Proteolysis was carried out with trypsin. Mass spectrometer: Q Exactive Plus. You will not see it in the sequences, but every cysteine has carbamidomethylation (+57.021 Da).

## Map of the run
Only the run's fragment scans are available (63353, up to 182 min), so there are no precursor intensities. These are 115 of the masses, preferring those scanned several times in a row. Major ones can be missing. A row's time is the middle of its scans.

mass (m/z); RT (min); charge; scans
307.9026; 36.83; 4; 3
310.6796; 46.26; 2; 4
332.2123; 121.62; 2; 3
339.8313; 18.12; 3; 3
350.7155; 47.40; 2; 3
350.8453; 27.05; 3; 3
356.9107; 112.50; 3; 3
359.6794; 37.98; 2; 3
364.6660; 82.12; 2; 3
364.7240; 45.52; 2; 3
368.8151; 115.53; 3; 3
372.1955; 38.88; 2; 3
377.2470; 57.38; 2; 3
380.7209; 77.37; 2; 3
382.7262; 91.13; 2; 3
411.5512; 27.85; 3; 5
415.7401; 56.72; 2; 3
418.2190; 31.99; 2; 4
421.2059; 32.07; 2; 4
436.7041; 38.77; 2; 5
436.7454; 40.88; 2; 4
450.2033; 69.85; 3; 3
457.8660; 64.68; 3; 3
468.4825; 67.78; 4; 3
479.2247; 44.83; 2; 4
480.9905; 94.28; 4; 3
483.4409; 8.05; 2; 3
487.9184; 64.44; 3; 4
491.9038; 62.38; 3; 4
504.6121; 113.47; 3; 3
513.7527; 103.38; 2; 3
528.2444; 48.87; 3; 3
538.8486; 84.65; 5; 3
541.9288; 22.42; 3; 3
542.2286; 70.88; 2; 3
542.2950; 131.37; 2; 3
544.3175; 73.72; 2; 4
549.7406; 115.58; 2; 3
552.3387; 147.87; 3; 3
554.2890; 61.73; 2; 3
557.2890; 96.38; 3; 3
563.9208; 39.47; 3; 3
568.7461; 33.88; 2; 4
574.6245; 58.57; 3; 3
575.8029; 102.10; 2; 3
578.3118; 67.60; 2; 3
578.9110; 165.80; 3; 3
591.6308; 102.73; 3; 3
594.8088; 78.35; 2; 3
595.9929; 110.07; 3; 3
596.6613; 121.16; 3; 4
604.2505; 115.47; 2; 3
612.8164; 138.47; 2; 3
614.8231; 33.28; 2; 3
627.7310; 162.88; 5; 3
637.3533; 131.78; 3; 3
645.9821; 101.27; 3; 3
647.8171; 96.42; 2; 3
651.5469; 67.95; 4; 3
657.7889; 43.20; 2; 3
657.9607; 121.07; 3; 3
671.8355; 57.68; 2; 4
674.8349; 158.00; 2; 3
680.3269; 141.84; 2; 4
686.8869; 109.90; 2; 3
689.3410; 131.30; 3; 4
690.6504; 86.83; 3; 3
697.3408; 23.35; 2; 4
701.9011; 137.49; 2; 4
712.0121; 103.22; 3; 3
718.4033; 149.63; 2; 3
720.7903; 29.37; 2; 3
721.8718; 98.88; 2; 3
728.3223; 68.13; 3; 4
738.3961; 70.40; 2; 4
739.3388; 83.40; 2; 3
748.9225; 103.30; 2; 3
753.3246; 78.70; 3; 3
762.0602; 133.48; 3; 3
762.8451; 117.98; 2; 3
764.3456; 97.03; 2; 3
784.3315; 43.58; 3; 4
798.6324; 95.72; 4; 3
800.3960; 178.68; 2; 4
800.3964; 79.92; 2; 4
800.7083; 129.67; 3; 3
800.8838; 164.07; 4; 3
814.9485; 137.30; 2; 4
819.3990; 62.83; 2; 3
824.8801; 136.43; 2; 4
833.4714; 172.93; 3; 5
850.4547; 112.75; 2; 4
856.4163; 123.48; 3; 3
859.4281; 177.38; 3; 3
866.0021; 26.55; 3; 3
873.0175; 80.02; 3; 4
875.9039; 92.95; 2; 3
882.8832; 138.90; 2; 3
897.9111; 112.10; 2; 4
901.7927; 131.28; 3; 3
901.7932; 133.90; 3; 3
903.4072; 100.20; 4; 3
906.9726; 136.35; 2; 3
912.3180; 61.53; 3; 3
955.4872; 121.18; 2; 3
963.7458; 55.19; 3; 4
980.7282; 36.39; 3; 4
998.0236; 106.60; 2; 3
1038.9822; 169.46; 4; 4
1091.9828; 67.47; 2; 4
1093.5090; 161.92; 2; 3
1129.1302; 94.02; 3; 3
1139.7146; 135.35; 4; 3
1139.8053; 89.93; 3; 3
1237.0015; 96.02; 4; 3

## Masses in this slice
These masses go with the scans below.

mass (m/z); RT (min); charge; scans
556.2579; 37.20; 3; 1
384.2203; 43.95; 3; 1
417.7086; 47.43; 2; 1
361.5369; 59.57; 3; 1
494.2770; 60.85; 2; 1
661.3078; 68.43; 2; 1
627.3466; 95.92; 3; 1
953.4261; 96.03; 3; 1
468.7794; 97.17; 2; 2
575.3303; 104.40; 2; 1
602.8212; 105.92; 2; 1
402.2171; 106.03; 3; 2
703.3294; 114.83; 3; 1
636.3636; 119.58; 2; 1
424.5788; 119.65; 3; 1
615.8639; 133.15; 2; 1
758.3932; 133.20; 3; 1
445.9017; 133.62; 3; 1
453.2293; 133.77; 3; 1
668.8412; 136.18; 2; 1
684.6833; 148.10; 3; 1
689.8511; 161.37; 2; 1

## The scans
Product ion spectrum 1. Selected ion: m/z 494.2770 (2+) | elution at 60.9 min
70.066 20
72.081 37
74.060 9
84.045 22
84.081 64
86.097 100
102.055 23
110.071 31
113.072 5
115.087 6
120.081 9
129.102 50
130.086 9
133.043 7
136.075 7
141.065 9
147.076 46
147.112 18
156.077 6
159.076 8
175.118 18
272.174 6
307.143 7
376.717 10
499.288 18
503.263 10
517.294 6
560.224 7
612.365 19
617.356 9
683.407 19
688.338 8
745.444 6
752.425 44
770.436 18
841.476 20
Assigned peaks: y2 +AG = 147.076, b5 = 499.288, b6 +L = 612.365, b7 +A = 683.407, b8 +S = 770.436, b9 +A = 841.476, b8-H2O = 752.425, b8-H2O(2+) = 376.717, int. AS-H2O = 141.065, int. AS = 159.076, imm(K-NH3) = 84.081, imm(L/I) = 86.097
Best match: KIADALASAAG
P(correct): 0.99

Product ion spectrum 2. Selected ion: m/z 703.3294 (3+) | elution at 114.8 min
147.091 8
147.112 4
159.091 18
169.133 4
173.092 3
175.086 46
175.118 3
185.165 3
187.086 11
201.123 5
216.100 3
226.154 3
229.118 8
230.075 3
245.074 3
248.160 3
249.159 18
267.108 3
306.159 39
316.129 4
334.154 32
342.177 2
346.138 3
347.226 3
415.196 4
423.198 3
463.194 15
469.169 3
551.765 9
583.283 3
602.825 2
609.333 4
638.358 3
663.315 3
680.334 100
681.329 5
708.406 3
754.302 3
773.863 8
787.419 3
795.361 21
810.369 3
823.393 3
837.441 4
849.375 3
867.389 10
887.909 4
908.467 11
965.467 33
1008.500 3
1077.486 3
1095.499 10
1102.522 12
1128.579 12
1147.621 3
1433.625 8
Assigned peaks: y1 +R = 175.118, y5 = 583.283, y6 +P = 680.334, y7 +D = 795.361, y9 +GI = 965.467, y10 +H = 1102.522, y10(2+) = 551.765, y13 +SDE = 1433.625, y14(2+) +I = 773.863, y15(2+) +V = 823.393, y16(2+) +E = 887.909, b2 +FW = 334.154, b3 +E = 463.194, a2 = 306.159, int. IS = 201.123, int. EV = 229.118, int. DE = 245.074, int. EH = 267.108, int. WE = 316.129, int. WEV = 415.196, int. HGID = 423.198, int. SDEH = 469.169, imm(W) = 159.091
Best match: FWEVISDEHGIDPSGTYR
P(correct): 0.99

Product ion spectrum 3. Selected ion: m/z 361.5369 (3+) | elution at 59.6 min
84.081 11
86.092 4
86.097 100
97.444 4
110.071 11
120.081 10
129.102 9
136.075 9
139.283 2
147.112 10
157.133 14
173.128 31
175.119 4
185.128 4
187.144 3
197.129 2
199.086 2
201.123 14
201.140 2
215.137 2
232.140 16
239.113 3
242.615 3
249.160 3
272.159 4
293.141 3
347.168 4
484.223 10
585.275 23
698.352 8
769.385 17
Assigned peaks: y1 +R = 175.119, y2 +G = 232.140, y3 +D = 347.168, y4 +H = 484.223, y4(2+) = 242.615, y5 +T = 585.275, y5(2+) = 293.141, y6 +I = 698.352, y7 +A = 769.385, b2 +LS = 201.123, a2 = 173.128, int. IA-CO = 157.133, int. IA = 185.128, int. IT-CO = 187.144, int. IT-H2O = 197.129, int. IT = 215.137, int. TH = 239.113, int. SIA = 272.159, imm(L/I) = 86.097, imm(H) = 110.071
Best match: LSIAITHDGR
P(correct): 0.99

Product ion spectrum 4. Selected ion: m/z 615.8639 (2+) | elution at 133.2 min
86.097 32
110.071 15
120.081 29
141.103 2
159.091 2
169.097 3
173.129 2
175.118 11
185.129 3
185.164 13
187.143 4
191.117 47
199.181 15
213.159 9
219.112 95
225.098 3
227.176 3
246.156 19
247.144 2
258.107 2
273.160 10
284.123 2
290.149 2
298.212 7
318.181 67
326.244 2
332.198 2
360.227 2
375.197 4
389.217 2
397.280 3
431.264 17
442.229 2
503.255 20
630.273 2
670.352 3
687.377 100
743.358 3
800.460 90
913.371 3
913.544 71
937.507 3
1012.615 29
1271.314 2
Assigned peaks: y1 +R = 175.118, y7 = 800.460, y8 +L = 913.544, y9 +V = 1012.615, b2 +AF = 219.112, b3 +V = 318.181, b4 +L = 431.264, a2 = 191.117, int. VL-CO = 185.164, int. II-CO = 199.181, int. VL = 213.159, int. II = 227.176, int. FV = 247.144, int. VII = 326.244, int. FVL = 360.227, imm(L/I) = 86.097, imm(F) = 120.081
Best match: AFVLDVIIGQR
P(correct): 0.90

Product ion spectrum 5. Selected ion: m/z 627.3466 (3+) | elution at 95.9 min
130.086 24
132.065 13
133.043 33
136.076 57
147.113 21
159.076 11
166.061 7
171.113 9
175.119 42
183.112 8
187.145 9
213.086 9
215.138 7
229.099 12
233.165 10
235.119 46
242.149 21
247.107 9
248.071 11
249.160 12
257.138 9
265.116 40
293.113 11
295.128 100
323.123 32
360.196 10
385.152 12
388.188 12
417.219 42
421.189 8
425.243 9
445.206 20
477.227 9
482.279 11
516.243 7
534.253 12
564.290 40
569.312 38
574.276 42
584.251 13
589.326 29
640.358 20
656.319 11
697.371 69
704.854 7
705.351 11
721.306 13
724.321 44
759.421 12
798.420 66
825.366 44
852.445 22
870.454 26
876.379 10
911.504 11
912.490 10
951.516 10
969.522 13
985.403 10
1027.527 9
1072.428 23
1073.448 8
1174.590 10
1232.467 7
Assigned peaks: y1 +R = 175.119, y4 +GHL = 482.279, y5 +S = 569.312, y7 +GA = 697.371, y8 +T = 798.420, y9 +L = 911.504, b4 = 425.243, b8 = 870.454, b9 +V = 969.522, b8-H2O = 852.445, b9-H2O = 951.516, a2 = 183.112
Best match: (pyro)-QVLTSEKTVLTGASGHLR
P(correct): 0.99
Probably co-isolated: EYLGAICSCTCFGGQR (3+, m/z 626.94): b2 = 293.113, y3 = 360.196, y4 = 417.219, b5 = 534.253, y5 = 564.290, y6 = 724.321, y7 = 825.366, y9 = 1072.428

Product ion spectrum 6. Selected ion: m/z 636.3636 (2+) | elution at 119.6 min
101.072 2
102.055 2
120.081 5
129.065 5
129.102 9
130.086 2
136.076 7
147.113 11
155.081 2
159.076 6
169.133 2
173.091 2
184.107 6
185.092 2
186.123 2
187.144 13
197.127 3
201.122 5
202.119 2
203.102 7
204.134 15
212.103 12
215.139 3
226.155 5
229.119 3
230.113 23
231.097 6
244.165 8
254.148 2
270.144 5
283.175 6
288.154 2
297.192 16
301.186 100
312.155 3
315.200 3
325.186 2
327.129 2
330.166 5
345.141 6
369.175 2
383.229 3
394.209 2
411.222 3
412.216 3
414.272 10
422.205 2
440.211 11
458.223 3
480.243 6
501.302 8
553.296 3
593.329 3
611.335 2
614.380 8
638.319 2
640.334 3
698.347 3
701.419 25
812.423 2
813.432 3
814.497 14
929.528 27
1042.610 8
Assigned peaks: y1 +K = 147.113, y2 +G = 204.134, y3 +P = 301.186, y4 +L = 414.272, y5 +S = 501.302, y6 +L = 614.380, y7 +S = 701.419, y8 +L = 814.497, y9 +D = 929.528, y10 +L = 1042.610, b2 +AG = 129.065, b3 +T = 230.113, b5 +LD = 458.223, y1-H2O = 129.102, y1-NH3 = 130.086, y2-H2O = 186.123, y3-H2O = 283.175, b3-H2O = 212.103, b4-H2O = 325.186, b5-H2O = 440.211, b6-H2O = 553.296, b7-H2O = 640.334, a2 = 101.072, a3 = 202.119, int. PG = 155.081, int. GT = 159.076, int. TL-CO = 187.144, int. TL-H2O = 197.127, int. LS = 201.122, int. TL = 215.139, int. LD = 229.119, int. SLS-H2O = 270.144, int. SLS = 288.154, int. TLD-H2O = 312.155, int. TLD = 330.166
Best match: AGTLDLSLSLPGK
P(correct): 0.99

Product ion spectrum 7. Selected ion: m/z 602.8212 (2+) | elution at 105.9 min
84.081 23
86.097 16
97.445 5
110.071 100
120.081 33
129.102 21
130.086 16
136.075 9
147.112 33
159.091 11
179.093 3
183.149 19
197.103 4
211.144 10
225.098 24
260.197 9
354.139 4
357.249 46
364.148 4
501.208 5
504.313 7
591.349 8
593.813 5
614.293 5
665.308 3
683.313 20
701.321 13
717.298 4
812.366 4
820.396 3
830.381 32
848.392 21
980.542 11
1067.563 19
Assigned peaks: y1 +K = 147.112, y2 +I = 260.197, y3 +P = 357.249, y4 +F = 504.313, y5 +S = 591.349, y8 +EFI = 980.542, b2 +HS = 225.098, b3 +E = 354.139, b4 +F = 501.208, b5 +I = 614.293, b6 +S = 701.321, b7 +F = 848.392, y1-H2O = 129.102, y1-NH3 = 130.086, b6-H2O = 683.313, b7-H2O = 830.381, a2 = 197.103, a7 = 820.396, prec-H2O(2+) = 593.813, int. PI-CO = 183.149, int. PI = 211.144, int. SEF = 364.148, imm(K-NH3) = 84.081, imm(L/I) = 86.097, imm(H) = 110.071, imm(F) = 120.081
Best match: HSEFISFPIK
P(correct): 0.99

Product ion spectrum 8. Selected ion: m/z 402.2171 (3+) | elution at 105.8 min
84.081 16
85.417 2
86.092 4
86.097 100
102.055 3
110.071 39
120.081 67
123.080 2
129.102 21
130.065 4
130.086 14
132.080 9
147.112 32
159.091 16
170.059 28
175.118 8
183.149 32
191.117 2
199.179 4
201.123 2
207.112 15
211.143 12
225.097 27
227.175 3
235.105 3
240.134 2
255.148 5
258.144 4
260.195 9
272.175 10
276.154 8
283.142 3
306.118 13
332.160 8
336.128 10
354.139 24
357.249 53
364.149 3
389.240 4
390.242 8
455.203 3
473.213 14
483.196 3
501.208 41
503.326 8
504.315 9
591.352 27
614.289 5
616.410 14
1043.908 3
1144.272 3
The same neutral mass as scan 7, at another charge and at about the same time. Shared peaks include scan 7's b3, b4, b5, y1, y2, y3, y4 and y5.
Assigned peaks: y1 +K = 147.112, y2 +I = 260.195, y3 +P = 357.249, y4 +F = 504.315, y5 +S = 591.352, b2 +HS = 225.097, b3 +E = 354.139, b4 +F = 501.208, b5 +I = 614.289, y1-H2O = 129.102, y1-NH3 = 130.086, b3-H2O = 336.128, b4-H2O = 483.196, a4 = 473.213, int. PI-CO = 183.149, int. IS = 201.123, int. SF-CO = 207.112, int. PI = 211.143, int. SF = 235.105, int. SFP = 332.160, int. SEF = 364.149, imm(K-NH3) = 84.081, imm(L/I) = 86.097, imm(E) = 102.055, imm(H) = 110.071, imm(F) = 120.081
Best match: HSEFISFPIK
P(correct): 0.99

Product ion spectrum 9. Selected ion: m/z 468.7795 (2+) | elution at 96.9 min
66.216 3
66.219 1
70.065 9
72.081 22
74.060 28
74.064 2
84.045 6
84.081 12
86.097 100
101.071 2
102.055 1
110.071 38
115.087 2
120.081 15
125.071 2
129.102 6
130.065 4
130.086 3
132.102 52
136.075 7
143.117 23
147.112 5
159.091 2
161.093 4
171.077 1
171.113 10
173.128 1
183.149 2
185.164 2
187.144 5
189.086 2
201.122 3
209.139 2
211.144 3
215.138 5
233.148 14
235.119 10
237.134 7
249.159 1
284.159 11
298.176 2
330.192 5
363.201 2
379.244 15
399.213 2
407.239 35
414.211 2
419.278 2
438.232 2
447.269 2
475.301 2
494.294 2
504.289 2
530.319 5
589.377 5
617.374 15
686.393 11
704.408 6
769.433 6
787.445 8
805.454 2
Assigned peaks: y1 +L = 132.102, y2 +T = 233.148, y5 +PLS = 530.319, b2 +GL = 171.113, b4 +VH = 407.239, b5 +P = 504.289, b6 +L = 617.374, b7 +S = 704.408, b8 +T = 805.454, y2-H2O = 215.138, b7-H2O = 686.393, b8-H2O = 787.445, a2 = 143.117, a4 = 379.244, a6 = 589.377, int. ST-CO = 161.093, int. ST-H2O = 171.077, int. LS-CO = 173.128, int. PL-CO = 183.149, int. ST = 189.086, int. LS = 201.122, int. VH-CO = 209.139, int. PL = 211.144, int. HP = 235.119, int. VH = 237.134, int. PLS = 298.176, int. LVHP = 447.269, imm(P) = 70.065, imm(V) = 72.081, imm(T) = 74.060, imm(L/I) = 86.097, imm(H) = 110.071
Best match: GLVHPLSTL
P(correct): 0.99

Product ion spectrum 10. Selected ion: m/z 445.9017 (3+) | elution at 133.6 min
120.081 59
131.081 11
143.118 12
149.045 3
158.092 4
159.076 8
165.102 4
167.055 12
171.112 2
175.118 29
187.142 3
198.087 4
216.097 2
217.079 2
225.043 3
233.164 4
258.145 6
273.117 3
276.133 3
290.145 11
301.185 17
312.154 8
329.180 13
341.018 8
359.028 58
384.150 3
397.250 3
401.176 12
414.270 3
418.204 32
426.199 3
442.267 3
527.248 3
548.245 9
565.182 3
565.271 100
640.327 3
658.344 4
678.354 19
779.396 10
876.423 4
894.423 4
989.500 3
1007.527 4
Assigned peaks: y1 +R = 175.118, y2 +D = 290.145, y3 +Q = 418.204, y4 +F = 565.271, y5 +L = 678.354, y6 +T = 779.396, y7 +D = 894.423, b2 +AS = 159.076, b3 +G = 216.097, b4 +I = 329.180, b5 +I = 442.267, b7 +DT = 658.344, y1-NH3 = 158.092, y2-NH3 = 273.117, y3-NH3 = 401.176, y4-NH3 = 548.245, y7-H2O = 876.423, y8-H2O = 989.500, b3-H2O = 198.087, b7-H2O = 640.327, a2 = 131.081, a4 = 301.185, a5 = 414.270, int. GI-CO = 143.118, int. GI = 171.112, int. DT = 217.079, int. SGI = 258.145, int. FQ = 276.133, imm(F) = 120.081
Best match: ASGIIDTLFQDR
P(correct): 0.99

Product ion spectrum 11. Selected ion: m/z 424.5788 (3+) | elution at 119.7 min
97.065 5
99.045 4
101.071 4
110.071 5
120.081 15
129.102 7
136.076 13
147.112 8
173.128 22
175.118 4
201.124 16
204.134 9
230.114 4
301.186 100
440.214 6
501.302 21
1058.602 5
The same neutral mass as scan 6, in a different charge state and at about the same time. Shared peaks include scan 6's b3, y1, y2, y3 and y5.
Assigned peaks: y1 +K = 147.112, y2 +G = 204.134, y3 +P = 301.186, y5 +SL = 501.302, b3 +AGT = 230.114, y1-H2O = 129.102, b5-H2O = 440.214, a2 = 101.071, int. LS-CO = 173.128, int. LS = 201.124
Best match: AGTLDLSLSLPGK
P(correct): 0.90

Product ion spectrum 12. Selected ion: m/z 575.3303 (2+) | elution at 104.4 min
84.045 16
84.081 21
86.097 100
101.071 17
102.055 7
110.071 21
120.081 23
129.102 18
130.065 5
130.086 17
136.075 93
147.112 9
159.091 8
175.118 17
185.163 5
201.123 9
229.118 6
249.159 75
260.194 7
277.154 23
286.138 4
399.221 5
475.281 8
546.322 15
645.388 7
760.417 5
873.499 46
Assigned peaks: y1 +K = 147.112, y2 +I = 260.194, y4 +SQ = 475.281, y5 +A = 546.322, y6 +V = 645.388, y7 +D = 760.417, y8 +L = 873.499, b2 +YI = 277.154, y1-H2O = 129.102, y1-NH3 = 130.086, a2 = 249.159, int. LD-CO = 201.123, int. LD = 229.118, int. DVA = 286.138, int. LDVA = 399.221, imm(Q-NH3) = 84.045, imm(K-NH3) = 84.081, imm(L/I) = 86.097, imm(Q) = 101.071, imm(Y) = 136.075
Best match: YILDVASQIK
P(correct): 0.99

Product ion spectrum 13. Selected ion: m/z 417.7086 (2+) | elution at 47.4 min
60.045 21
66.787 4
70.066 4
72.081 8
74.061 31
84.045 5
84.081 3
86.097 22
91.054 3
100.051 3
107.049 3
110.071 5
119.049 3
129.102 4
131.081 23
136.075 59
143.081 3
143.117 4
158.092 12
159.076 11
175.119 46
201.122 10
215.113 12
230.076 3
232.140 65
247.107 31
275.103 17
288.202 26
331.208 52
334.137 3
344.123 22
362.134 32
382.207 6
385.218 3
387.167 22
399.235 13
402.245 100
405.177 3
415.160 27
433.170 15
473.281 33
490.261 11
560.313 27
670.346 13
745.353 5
Assigned peaks: y1 +R = 175.119, y2 +G = 232.140, y3 +V = 331.208, y4 +A = 402.245, y5 +A = 473.281, y6 +S = 560.313, b2 +(pyro)-QY = 275.103, b3 +S = 362.134, b4 +A = 433.170, y1-NH3 = 158.092, y2-NH3 = 215.113, y4-NH3 = 385.218, b3-H2O = 344.123, b4-H2O = 415.160, a1 = 84.045, a2 = 247.107, a3 = 334.137, a4 = 405.177, int. SA-CO = 131.081, int. AA = 143.081, int. SA = 159.076, imm(S) = 60.045, imm(V) = 72.081, imm(Y) = 136.075
Best match: (pyro)-QYSAAVGR
P(correct): 0.99

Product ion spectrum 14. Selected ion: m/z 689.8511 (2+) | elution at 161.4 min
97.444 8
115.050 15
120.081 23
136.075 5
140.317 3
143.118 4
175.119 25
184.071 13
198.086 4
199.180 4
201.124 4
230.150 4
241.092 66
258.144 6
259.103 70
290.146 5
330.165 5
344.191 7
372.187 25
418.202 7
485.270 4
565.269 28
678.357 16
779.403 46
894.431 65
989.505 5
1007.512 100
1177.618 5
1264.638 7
Against scan 10, this peptide measures about 43.00 Da heavier. Recurring here: that scan's y1, y2, y3, y4, y5, y6 and y7. Moved by the same mass: scan 10's b3 to 259.103, b4 to 372.187, b5 to 485.270.
Assigned peaks: y1 +R = 175.119, y2 +D = 290.146, y3 +Q = 418.202, y4 +F = 565.269, y5 +L = 678.357, y6 +T = 779.403, y7 +D = 894.431, y8 +I = 1007.512, y10 +GI = 1177.618, y11 +S = 1264.638, b1 +(carb)-A = 115.050, b3 +SG = 259.103, b4 +I = 372.187, b5 +I = 485.270, y8-H2O = 989.505, b2-H2O = 184.071, b3-H2O = 241.092, a4 = 344.191, int. SGI = 258.144, int. IDT = 330.165, imm(F) = 120.081
Best match: (carb)-ASGIIDTLFQDR
P(correct): 0.90

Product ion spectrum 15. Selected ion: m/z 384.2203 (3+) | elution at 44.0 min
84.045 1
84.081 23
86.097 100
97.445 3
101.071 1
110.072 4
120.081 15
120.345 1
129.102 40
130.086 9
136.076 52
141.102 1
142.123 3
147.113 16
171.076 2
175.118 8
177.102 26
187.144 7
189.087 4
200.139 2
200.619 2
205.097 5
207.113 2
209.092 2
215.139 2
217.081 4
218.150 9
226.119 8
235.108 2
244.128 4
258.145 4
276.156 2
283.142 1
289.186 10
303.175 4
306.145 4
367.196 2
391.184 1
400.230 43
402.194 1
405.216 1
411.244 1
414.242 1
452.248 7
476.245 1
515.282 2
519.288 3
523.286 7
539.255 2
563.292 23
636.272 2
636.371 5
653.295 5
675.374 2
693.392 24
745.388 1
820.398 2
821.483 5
Assigned peaks: y1 +K = 147.113, y2 +A = 218.150, y3 +A = 289.186, y4 +Y = 452.248, y5 +A = 523.286, y6 +L = 636.371, y7 +G = 693.392, y8 +K = 821.483, y8(2+) = 411.244, y10(2+) +TD = 519.288, b2 +IT = 215.139, b5 +DKG = 515.282, b5(2+) = 258.145, y1-H2O = 129.102, y1-NH3 = 130.086, y2-H2O = 200.139, a2 = 187.144, int. TD-CO = 189.087, int. AY-CO = 207.113, int. TD = 217.081, int. AY = 235.108, int. DK = 244.128, int. AYA = 306.145, int. GLAY = 405.216, imm(K-NH3) = 84.081, imm(L/I) = 86.097, imm(Y) = 136.076
Best match: ITDKGLAYAAK
P(correct): 0.99

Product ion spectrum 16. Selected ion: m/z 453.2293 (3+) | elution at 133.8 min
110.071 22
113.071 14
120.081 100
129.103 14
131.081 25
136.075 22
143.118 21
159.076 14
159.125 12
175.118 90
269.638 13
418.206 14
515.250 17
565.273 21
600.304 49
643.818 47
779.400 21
Against scan 10, this peptide measures about 21.98 Da heavier. The peaks in common include scan 10's b2, y1, y3, y4 and y6.
Assigned peaks: y1 +R = 175.118, y3 +QD = 418.206, y4 +F = 565.273, y6 +TL = 779.400, y8(2+) +ID(na) = 515.250, y10(2+) +GI = 600.304, y11(2+) +S = 643.818, b2 +AS = 159.076, a2 = 131.081, imm(F) = 120.081
Best match: ASGIIDTLFQDR + a sodium ion in place of a proton (+21.982 Da) (site open)
P(correct): 0.90

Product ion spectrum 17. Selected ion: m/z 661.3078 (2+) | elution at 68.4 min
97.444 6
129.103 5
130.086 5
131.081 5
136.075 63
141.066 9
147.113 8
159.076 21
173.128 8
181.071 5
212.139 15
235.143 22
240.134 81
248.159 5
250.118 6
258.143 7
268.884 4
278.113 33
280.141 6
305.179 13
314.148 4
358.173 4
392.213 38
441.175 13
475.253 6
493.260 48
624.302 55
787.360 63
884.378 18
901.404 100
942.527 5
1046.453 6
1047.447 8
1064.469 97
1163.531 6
Assigned peaks: y1 +K = 147.113, y2 +T = 248.159, y3 +G = 305.179, y4 +S = 392.213, y5 +T = 493.260, y6 +M = 624.302, y7 +Y = 787.360, y8 +N = 901.404, y9 +Y = 1064.469, y10 +V = 1163.531, b2 +GT = 159.076, b3 +V = 258.143, y1-H2O = 129.103, y1-NH3 = 130.086, y5-H2O = 475.253, y8-NH3 = 884.378, y9-H2O = 1046.453, y9-NH3 = 1047.447, b2-H2O = 141.066, b3-H2O = 240.134, a2 = 131.081, int. YN-CO = 250.118, int. YN = 278.113, int. YNY = 441.175, imm(Y) = 136.075
Best match: GTVYNYMTSGTK
P(correct): 0.99

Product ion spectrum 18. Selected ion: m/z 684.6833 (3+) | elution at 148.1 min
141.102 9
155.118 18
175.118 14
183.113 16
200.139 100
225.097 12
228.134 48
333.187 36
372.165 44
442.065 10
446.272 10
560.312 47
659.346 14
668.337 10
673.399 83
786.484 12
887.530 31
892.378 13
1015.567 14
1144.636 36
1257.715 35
Assigned peaks: y1 +R = 175.118, y3 +TG = 333.187, y4 +I = 446.272, y5 +N = 560.312, y6 +L = 673.399, y7 +I = 786.484, y8 +T = 887.530, y10 +EQ = 1144.636, y11 +L = 1257.715, b2 +NL = 228.134, a2 = 200.139
Best match: NLEN(deam)GEHLEQTILNITGR
P(correct): 0.90

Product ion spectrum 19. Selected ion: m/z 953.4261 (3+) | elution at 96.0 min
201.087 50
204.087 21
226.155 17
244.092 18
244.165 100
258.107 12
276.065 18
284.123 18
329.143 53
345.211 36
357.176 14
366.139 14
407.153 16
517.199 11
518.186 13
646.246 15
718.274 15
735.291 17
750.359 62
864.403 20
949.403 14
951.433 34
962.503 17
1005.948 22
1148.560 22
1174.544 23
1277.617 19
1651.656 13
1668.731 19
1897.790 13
Assigned peaks: y2 +PK = 244.165, y3 +T = 345.211, y8 = 962.503, y10 +AD = 1148.560, y11 +E = 1277.617, y14 +CCA = 1668.731, y16 +TQ = 1897.790, y16(2+) = 949.403, y17(2+) +L = 1005.948, b2 +AE = 201.087, b3 +Q = 329.143, b6 +YNE = 735.291, y2-H2O = 226.155, y14-NH3 = 1651.656, b6-NH3 = 718.274, int. NE = 244.092, int. EQ = 258.107, int. NEI = 357.176, int. YNE = 407.153
Best match: AEQYNEILTQCCAEADKESCLTPK
P(correct): 0.90

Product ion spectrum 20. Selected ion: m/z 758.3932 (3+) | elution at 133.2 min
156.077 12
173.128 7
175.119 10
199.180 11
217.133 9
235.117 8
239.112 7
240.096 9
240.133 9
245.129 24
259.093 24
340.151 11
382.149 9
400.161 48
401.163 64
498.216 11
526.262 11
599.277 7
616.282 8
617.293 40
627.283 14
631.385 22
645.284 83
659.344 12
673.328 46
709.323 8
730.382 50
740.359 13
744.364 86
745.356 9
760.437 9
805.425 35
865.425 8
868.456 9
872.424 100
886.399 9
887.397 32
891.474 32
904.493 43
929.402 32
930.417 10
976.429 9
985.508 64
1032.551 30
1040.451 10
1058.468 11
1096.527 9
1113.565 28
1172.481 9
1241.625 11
Assigned peaks: y1 +R = 175.119, y4 +STY = 526.262, y5 +F = 673.328, y6 +A = 744.364, y7 +Q = 872.424, y8 +L = 985.508, y9 +Q = 1113.565, y10 +Q = 1241.625, b8 = 805.425, b9 +V = 904.493, b10 +Q = 1032.551, y9-NH3 = 1096.527, b7-H2O = 730.382
Best match: KFANSLSGVQQQLQAFSTYR
P(correct): 0.99

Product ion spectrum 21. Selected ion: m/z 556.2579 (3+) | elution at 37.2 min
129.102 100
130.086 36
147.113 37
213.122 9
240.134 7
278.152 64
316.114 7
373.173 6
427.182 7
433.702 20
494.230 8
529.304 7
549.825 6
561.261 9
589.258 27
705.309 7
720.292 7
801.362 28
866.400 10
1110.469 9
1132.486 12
Assigned peaks: y1 +K = 147.113, y2 +M = 278.152, y4 +SE = 494.230, y7 +TRD = 866.400, y7(2+) = 433.702, y9 +ED = 1110.469, y12(2+) +DAL = 705.309, b3 +KED = 373.173, b7 = 801.362, y1-H2O = 129.102, y1-NH3 = 130.086, b2-H2O = 240.134, b4-NH3 = 427.182, int. EDA = 316.114
Best match: KEDALEDTRDSEMK
P(correct): 0.99

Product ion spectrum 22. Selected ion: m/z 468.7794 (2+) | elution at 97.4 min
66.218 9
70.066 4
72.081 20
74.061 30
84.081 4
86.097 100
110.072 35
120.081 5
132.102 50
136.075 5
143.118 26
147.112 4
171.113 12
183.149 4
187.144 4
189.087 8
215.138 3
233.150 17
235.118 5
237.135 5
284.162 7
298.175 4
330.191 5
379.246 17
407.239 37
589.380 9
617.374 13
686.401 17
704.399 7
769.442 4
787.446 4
The same precursor as scan 9. Recurring here: that scan's b2, b4, b6, b7, y1 and y2.
Assigned peaks: y1 +L = 132.102, y2 +T = 233.150, b2 +GL = 171.113, b4 +VH = 407.239, b6 +PL = 617.374, b7 +S = 704.399, y2-H2O = 215.138, b7-H2O = 686.401, b8-H2O = 787.446, a2 = 143.118, a4 = 379.246, a6 = 589.380, int. ST = 189.087, int. HP = 235.118, int. VH = 237.135, int. PLS = 298.175, imm(P) = 70.066, imm(V) = 72.081, imm(T) = 74.061, imm(L/I) = 86.097, imm(H) = 110.072
Best match: GLVHPLSTL
P(correct): 0.99

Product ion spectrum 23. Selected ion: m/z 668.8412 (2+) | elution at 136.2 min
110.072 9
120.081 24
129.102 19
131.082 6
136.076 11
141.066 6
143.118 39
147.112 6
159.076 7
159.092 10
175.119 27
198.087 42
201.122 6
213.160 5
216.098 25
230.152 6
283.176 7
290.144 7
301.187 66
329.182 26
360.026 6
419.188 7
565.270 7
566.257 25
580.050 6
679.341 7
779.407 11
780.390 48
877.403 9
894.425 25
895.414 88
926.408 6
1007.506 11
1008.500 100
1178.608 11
Against scan 10, this peptide measures about 0.98 Da heavier. Shared peaks include that scan's b2, b3, b4, y1 and y2. Shifted by that mass: that scan's y3 to 419.188, y4 to 566.257, y5 to 679.341, y6 to 780.390, y7 to 895.414.
Assigned peaks: y1 +R = 175.119, y2 +D = 290.144, y3 +Q(deam) = 419.188, y4 +F = 566.257, y5 +L = 679.341, y6 +T = 780.390, y7 +D = 895.414, y8 +I = 1008.500, y10 +GI = 1178.608, b2 +AS = 159.076, b3 +G = 216.098, b4 +I = 329.182, y7-H2O = 877.403, b2-H2O = 141.066, b3-H2O = 198.087, a2 = 131.082, a4 = 301.187, imm(F) = 120.081
Best match: ASGIIDTLFQ(deam)DR
P(correct): 0.98

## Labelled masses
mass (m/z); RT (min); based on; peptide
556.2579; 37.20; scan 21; KEDALEDTRDSEMK
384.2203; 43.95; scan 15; ITDKGLAYAAK
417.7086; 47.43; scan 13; (pyro)-QYSAAVGR
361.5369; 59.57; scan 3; LSIAITHDGR
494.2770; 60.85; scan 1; KIADALASAAG
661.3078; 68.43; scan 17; GTVYNYMTSGTK
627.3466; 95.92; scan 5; (pyro)-QVLTSEKTVLTGASGHLR
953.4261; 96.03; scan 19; AEQYNEILTQCCAEADKESCLTPK
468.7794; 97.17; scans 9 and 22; GLVHPLSTL
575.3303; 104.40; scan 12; YILDVASQIK
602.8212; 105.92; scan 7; HSEFISFPIK
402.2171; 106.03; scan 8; HSEFISFPIK
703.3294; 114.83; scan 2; FWEVISDEHGIDPSGTYR
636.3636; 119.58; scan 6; AGTLDLSLSLPGK
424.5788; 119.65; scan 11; AGTLDLSLSLPGK
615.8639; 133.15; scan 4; AFVLDVIIGQR
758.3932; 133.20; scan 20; KFANSLSGVQQQLQAFSTYR
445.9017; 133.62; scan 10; ASGIIDTLFQDR
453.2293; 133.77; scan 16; ASGIIDTLFQDR with a sodium ion in place of a proton (+21.982 Da) (unlocalised)
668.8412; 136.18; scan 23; ASGIIDTLFQ(deam)DR
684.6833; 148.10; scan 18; NLEN(deam)GEHLEQTILNITGR
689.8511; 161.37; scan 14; (carb)-ASGIIDTLFQDR